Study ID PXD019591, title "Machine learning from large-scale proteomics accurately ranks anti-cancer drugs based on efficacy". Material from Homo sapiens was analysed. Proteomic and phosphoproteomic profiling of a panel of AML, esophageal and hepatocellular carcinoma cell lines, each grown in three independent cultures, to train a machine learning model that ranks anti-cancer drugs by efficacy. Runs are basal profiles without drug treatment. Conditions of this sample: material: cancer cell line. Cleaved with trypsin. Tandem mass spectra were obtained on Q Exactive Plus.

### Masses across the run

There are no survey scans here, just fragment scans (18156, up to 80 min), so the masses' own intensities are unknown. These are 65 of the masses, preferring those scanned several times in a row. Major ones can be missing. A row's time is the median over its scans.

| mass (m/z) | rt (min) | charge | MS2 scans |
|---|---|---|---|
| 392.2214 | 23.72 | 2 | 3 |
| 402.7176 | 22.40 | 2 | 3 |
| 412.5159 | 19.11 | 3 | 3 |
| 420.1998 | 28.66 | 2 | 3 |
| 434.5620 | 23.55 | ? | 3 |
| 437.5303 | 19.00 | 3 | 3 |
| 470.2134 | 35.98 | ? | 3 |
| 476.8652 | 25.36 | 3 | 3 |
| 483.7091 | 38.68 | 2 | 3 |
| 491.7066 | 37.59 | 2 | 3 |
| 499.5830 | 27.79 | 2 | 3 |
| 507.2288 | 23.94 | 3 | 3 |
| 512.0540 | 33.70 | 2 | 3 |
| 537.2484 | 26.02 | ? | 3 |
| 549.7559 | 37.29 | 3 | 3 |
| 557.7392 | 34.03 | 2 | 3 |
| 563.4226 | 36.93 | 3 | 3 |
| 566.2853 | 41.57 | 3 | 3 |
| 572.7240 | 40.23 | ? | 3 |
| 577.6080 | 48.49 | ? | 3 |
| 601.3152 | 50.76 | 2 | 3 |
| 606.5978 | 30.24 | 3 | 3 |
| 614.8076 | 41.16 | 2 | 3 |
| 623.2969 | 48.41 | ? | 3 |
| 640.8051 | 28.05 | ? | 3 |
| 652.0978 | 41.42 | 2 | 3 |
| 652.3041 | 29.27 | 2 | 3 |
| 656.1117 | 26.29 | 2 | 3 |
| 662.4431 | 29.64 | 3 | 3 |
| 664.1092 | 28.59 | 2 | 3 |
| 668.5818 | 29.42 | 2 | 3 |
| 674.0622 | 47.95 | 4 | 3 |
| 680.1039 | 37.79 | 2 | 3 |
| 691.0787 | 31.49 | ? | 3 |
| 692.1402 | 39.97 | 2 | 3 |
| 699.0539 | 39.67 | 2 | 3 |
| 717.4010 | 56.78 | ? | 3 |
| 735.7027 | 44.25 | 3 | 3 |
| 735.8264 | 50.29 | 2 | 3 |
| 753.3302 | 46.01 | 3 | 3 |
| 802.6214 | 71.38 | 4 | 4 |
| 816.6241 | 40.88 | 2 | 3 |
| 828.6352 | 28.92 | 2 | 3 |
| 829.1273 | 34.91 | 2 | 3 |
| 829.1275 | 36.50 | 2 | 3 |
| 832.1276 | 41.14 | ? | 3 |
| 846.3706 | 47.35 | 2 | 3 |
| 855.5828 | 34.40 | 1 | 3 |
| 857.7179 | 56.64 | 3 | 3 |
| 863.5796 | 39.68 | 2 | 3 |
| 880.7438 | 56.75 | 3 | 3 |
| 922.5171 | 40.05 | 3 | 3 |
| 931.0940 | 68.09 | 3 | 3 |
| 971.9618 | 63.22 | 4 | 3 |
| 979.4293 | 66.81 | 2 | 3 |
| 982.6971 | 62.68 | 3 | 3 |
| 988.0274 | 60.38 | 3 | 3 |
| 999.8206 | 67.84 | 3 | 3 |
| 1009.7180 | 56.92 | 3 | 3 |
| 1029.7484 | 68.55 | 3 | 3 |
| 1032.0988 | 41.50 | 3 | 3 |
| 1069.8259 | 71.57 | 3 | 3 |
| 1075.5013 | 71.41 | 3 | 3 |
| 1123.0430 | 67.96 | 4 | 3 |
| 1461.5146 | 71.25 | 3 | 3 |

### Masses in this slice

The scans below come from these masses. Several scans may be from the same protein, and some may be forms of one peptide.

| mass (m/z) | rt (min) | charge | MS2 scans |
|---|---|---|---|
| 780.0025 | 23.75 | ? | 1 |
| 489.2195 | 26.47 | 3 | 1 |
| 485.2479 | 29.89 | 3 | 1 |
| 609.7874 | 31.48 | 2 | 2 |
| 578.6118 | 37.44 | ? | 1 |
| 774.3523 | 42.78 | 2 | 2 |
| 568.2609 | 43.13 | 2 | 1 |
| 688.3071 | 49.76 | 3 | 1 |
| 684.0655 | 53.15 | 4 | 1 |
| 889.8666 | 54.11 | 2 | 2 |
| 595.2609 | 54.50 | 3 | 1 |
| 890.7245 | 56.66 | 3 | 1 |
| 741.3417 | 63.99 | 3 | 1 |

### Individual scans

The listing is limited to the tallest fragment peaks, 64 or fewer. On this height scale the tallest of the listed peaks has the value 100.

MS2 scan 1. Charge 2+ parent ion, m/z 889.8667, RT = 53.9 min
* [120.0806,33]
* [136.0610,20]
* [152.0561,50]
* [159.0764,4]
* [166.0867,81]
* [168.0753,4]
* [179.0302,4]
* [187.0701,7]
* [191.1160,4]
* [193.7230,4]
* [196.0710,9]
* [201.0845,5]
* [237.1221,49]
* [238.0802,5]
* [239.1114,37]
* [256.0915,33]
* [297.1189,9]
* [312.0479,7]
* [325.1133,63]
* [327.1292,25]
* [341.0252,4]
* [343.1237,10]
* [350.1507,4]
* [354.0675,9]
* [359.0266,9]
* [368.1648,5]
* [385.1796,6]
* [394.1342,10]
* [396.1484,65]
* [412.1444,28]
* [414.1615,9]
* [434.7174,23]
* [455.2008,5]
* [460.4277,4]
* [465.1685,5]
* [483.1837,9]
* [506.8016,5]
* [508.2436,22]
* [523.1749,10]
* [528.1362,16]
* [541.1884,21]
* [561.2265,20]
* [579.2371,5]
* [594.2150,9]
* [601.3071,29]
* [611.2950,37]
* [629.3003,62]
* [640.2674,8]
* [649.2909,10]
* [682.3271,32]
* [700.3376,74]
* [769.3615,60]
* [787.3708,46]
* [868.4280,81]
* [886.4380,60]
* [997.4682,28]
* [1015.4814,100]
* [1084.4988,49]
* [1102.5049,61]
Peptide call: HTFSGVASVESSS[Phospho]GEAF
P(correct): 80%
Could also be: HTFSGVASVESS[Phospho]SGEAF 20%
Too few site-determining ions to place the modification firmly.
Fragment annotation for the leading candidate:
166.09	y1
237.12	y2
239.11	b2
629.30	b6
700.34	b7
787.37	b8
886.44	b9
1015.48	b10
508.24	b10++
1102.50	b11
579.24	y6-H3PO4
455.20	b4-H2O
611.30	b6-H2O
682.33	b7-H2O
769.36	b8-H2O
385.18	b8-H2O++
868.43	b9-H2O
434.72	b9-H2O++
997.47	b10-H2O
1084.50	b11-H2O
601.31	a6
159.08	int(AS)
187.07	int(GE)
201.08	int(EA)
354.07	int(S[Phospho]GE)
120.08	F immonium

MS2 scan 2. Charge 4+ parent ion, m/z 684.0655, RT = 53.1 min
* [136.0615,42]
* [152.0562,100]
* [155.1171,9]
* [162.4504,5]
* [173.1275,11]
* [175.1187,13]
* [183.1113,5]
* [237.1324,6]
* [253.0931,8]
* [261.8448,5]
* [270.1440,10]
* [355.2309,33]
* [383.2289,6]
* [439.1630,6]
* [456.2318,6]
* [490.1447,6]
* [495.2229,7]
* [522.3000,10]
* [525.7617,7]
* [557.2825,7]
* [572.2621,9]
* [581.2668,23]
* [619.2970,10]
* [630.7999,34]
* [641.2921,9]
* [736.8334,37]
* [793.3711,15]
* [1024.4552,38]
Peptide call: S[Phospho]LSLSLADSGHLPDVHGFNSYGSHR
P(correct): 65%
Could also be: SLS[Phospho]LSLADSGHLPDVHGFNSYGSHR 15%; SLSLSLADS[Phospho]GHLPDVHGFNSYGSHR 5%; SLSLS[Phospho]LADSGHLPDVHGFNSYGSHR 5%
Too few site-determining ions to place the modification firmly.
Fragment annotation for the leading candidate:
175.12	y1
456.23	y4
619.30	y5
1024.46	y9
581.27	y10++
630.80	y11++
736.83	y13++
793.37	y14++
572.26	y10-H2O++
183.11	b2-H3PO4
270.14	b3-H3PO4
383.23	b4-H3PO4
525.76	b11-H3PO4++
253.09	a2
237.13	int(VH)

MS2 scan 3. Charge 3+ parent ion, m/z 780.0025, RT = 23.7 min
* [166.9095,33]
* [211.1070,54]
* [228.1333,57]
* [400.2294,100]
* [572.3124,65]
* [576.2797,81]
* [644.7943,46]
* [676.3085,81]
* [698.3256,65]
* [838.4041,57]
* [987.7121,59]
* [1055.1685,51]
Peptide call: VQQSSESSTSS[Phospho]PSQHEATPGAR
P(correct): 20%
Could also be: VQQSS[Phospho]ESSTSSPSQHEATPGAR 10%; VQQS[Phospho]SESSTSSPSQHEATPGAR 5%; VQQSSESSTS[Phospho]SPSQHEATPGAR 5%; other 60%
Too few site-determining ions to place the modification firmly.
Fragment annotation for the leading candidate:
400.23	y4
572.31	y6
838.40	y8
228.13	b2
211.11	b2-NH3

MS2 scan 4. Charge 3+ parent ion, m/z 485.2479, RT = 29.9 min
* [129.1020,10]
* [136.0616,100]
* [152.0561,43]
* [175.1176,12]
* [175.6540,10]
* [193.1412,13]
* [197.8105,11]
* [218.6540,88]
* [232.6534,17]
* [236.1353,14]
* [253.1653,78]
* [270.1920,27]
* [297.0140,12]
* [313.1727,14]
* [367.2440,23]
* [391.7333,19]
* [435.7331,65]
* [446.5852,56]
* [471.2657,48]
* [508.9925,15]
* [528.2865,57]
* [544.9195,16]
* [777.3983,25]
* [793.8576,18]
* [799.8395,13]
Peptide call: LRPPPTS[Phospho]PGPQAR
P(correct): 80%
Could also be: LRPPPT[Phospho]SPGPQAR 20%
Too few site-determining ions to place the modification firmly.
Fragment annotation for the leading candidate:
175.12	y1
471.27	y4
236.14	y4++
528.29	y5
313.17	y6++
270.19	b2
367.24	b3
232.65	b4++
253.17	b2-NH3

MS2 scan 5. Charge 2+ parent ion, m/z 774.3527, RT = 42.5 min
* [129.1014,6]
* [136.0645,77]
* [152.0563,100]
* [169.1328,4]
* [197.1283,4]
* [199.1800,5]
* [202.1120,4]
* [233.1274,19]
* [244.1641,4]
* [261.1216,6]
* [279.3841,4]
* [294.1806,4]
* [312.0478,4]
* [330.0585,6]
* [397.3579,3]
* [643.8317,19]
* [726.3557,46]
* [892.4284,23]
Peptide call: YPPVTPS[Phospho]PPC[Carbamidomethyl]QPK
P(correct): 60%
Could also be: YPPVT[Phospho]PSPPC[Carbamidomethyl]QPK 30%
Too few site-determining ions to place the modification firmly.
Fragment annotation for the leading candidate:
244.16	y2
726.36	y6
261.12	b2
129.10	y1-H2O
892.43	y8-H3PO4
643.83	y12-H3PO4++
233.13	a2
294.18	int(PPV)

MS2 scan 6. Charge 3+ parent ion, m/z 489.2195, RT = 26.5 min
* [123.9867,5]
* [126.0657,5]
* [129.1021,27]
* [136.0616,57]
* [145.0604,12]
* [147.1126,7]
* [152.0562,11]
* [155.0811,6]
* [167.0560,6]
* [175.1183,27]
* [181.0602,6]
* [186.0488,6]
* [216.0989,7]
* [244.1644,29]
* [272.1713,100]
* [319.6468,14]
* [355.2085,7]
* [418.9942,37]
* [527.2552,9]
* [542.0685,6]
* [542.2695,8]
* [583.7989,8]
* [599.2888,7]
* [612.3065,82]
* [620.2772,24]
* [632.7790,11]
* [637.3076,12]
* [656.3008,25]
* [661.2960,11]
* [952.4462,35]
Peptide call: GSGSRPGIEGDT[Phospho]PR
P(correct): 99%
Could also be: none
Fragment annotation:
175.12	y1
272.17	y2
661.30	y12++
145.06	b2
542.27	b6
599.29	b7
355.21	y3-H3PO4
527.26	y5-H3PO4
656.30	y6-H3PO4
583.80	y11-H3PO4++
612.31	y12-H3PO4++
155.08	int(PG)

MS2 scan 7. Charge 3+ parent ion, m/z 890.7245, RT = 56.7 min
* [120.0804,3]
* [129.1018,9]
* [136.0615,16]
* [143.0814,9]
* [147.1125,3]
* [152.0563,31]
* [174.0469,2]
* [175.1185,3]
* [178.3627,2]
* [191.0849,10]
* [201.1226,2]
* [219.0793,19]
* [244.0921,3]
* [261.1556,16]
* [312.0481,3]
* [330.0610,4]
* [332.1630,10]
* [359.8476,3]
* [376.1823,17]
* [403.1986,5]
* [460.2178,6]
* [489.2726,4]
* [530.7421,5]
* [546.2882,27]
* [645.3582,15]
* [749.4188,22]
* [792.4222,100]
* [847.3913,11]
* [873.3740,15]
Peptide call: SMLAISGHLDSDDDSGS[Phospho]GSLVGIDNK
P(correct): 20%
Could also be: SMLAISGHLDSDDDS[Phospho]GSGSLVGIDNK 20%; SMLAISGHLDSDDDSGSGS[Phospho]LVGIDNK 15%; SMLAISGHLDS[Phospho]DDDSGSGSLVGIDNK 15%; other 30%
Too few site-determining ions to place the modification firmly.
Fragment annotation for the leading candidate:
147.11	y1
261.16	y2
376.18	y3
546.29	y5
645.36	y6
219.08	b2
332.16	b3
403.20	b4
129.10	y1-H2O
191.08	a2

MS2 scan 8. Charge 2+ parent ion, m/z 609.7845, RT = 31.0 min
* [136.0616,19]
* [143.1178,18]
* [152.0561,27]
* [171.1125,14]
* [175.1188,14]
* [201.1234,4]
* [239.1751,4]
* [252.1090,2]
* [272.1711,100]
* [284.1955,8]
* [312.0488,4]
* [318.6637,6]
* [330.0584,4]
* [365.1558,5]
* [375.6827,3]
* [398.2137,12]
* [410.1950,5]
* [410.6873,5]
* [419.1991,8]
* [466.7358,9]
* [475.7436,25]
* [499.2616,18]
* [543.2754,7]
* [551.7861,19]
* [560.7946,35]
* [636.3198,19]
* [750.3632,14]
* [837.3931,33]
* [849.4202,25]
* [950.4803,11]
Peptide call: GLLSNHTGS[Phospho]PR
P(correct): 99%
Could also be: none
Fragment annotation:
175.12	y1
272.17	y2
171.11	b2
284.20	b3
398.21	y4-H3PO4
499.26	y5-H3PO4
636.32	y6-H3PO4
318.66	y6-H3PO4++
750.36	y7-H3PO4
375.68	y7-H3PO4++
837.39	y8-H3PO4
419.20	y8-H3PO4++
950.48	y9-H3PO4
475.74	y9-H3PO4++
849.42	b9-H3PO4
143.12	a2
560.79	prec-H3PO4++
201.12	int(LS)
252.11	int(NH)

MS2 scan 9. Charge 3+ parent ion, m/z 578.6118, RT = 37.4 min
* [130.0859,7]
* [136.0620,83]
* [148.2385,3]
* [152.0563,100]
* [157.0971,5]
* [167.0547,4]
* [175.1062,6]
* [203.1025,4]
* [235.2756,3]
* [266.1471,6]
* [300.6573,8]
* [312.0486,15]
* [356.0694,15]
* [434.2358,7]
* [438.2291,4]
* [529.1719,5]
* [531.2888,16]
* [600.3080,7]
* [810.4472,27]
Peptide call: TTSQAHSLPLS[Phospho]PASTR
P(correct): 90%
Could also be: none
Fragment annotation:
434.24	y4
531.29	y5
266.15	y5++
203.10	b2
600.31	y6-H3PO4
300.66	y6-H3PO4++
810.45	y8-H3PO4
175.11	a2

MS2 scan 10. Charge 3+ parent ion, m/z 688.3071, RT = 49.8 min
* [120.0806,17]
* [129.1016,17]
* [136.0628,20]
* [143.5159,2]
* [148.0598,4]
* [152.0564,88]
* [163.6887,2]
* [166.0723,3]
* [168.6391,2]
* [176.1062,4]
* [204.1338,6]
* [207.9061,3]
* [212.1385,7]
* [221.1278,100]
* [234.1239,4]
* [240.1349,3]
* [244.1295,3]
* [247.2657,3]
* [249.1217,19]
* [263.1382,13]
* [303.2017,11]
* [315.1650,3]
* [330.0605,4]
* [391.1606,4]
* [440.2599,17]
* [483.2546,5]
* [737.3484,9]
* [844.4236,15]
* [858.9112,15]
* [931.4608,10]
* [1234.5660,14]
Peptide call: TFSGVAS[Phospho]VESSSGEAFHVGK
P(correct): 65%
Could also be: TFSGVASVES[Phospho]SSGEAFHVGK 10%; TFS[Phospho]GVASVESSSGEAFHVGK 10%; TFSGVASVESS[Phospho]SGEAFHVGK 5%
Too few site-determining ions to place the modification firmly.
Fragment annotation for the leading candidate:
204.13	y2
303.20	y3
440.26	y4
844.42	y8
931.46	y9
1234.57	y12
249.12	b2
129.10	y1-H2O
737.35	y15-H3PO4++
858.91	y18-H3PO4++
221.13	a2
244.13	int(SGV)
315.17	int(SGVA)
120.08	F immonium

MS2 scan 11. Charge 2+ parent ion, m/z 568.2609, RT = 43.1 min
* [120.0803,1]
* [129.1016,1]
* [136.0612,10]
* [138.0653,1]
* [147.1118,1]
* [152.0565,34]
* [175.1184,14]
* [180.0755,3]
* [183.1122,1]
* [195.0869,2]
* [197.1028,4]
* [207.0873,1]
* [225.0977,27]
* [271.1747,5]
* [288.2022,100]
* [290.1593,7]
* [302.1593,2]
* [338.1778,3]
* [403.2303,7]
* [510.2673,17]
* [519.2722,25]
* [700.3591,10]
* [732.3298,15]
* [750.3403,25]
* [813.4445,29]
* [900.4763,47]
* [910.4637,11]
Peptide call: HSLS[Phospho]LDDIR
P(correct): 99%
Could also be: none
Fragment annotation:
175.12	y1
288.20	y2
403.23	y3
225.10	b2
338.18	b3
271.17	y2-NH3
700.36	y6-H3PO4
813.44	y7-H3PO4
900.48	y8-H3PO4
207.09	b2-H2O
750.34	b7-H3PO4
197.10	a2
519.27	prec-H3PO4++

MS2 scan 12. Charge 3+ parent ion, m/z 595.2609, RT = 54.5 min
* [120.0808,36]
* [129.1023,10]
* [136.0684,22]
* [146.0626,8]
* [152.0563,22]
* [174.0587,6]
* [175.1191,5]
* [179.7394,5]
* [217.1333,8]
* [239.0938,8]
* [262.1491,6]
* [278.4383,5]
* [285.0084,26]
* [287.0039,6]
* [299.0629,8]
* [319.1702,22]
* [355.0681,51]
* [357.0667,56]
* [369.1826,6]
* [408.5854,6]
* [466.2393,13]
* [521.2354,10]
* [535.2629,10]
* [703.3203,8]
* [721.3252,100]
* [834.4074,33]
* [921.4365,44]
Peptide call: YKDNPFSLGES[Phospho]FGSR
P(correct): 99%
Could also be: none
Fragment annotation:
175.12	y1
262.15	y2
319.17	y3
466.24	y4
521.24	b4
535.26	y5-H3PO4
721.33	y7-H3PO4
834.41	y8-H3PO4
921.44	y9-H3PO4
120.08	F immonium

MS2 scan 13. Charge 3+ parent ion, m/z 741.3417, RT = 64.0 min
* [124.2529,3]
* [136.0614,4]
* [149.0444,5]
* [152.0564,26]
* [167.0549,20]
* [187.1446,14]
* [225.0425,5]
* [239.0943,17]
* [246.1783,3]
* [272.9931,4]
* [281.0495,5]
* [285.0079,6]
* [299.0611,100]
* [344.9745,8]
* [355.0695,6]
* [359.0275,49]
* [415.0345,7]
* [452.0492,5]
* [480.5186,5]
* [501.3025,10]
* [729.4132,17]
Peptide call: TLQRLS[Phospho]S[Phospho]GFDDIDLPSAVK
P(correct): 25%
Could also be: T[Phospho]LQRLSS[Phospho]GFDDIDLPSAVK 15%; T[Phospho]LQRLS[Phospho]SGFDDIDLPSAVK 15%; other 45%
Too few site-determining ions to place the modification firmly.
Fragment annotation for the leading candidate:
246.18	y2
501.30	y5
729.41	y7
187.14	a2

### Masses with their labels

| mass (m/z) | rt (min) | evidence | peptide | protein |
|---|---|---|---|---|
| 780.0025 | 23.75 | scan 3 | VQQSSESSTSS[Phospho]PSQHEATPGAR (only a guess) | ZC3H11A (or a close relative), if the peptide is right |
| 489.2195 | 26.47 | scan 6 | GSGSRPGIEGDT[Phospho]PR | DPYSL3 |
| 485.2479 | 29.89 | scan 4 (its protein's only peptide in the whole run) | LRPPPTS[Phospho]PGPQAR (site uncertain) | TSC22D4 (rests on one peptide) |
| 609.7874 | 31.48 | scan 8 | GLLSNHTGS[Phospho]PR | CHAF1A |
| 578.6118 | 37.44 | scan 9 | TTSQAHSLPLS[Phospho]PASTR | NFKB1 |
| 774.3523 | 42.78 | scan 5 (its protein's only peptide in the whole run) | YPPVTPS[Phospho]PPC[Carbamidomethyl]QPK (site uncertain) | SPRR2B (or a close relative) (rests on one peptide) |
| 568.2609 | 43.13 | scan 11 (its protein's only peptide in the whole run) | HSLS[Phospho]LDDIR | FRMD6 (rests on one peptide) |
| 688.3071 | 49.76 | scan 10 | TFSGVAS[Phospho]VESSSGEAFHVGK (site uncertain) | AHSG of Bos taurus, a contaminant |
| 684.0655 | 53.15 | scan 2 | S[Phospho]LSLSLADSGHLPDVHGFNSYGSHR (site uncertain) | PKP3 |
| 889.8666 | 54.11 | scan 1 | HTFSGVASVESSS[Phospho]GEAF (site uncertain) | AHSG of Bos taurus, a contaminant |
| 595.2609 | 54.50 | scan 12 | YKDNPFSLGES[Phospho]FGSR | ARFGAP2 |
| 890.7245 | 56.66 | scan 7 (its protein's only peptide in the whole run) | SMLAISGHLDSDDDSGS[Phospho]GSLVGIDNK (only a guess) | TSC22D4, if the peptide is right (rests on one peptide) |
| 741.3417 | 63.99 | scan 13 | TLQRLS[Phospho]S[Phospho]GFDDIDLPSAVK (only a guess) | PKP3, if the peptide is right |

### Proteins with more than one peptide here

- Scans 1 and 10: 2 peptides of Alpha-2-HS-glycoprotein (AHSG, P12763, Bos taurus), a common contaminant. These scans cover residues 313-333 of its 359 residues.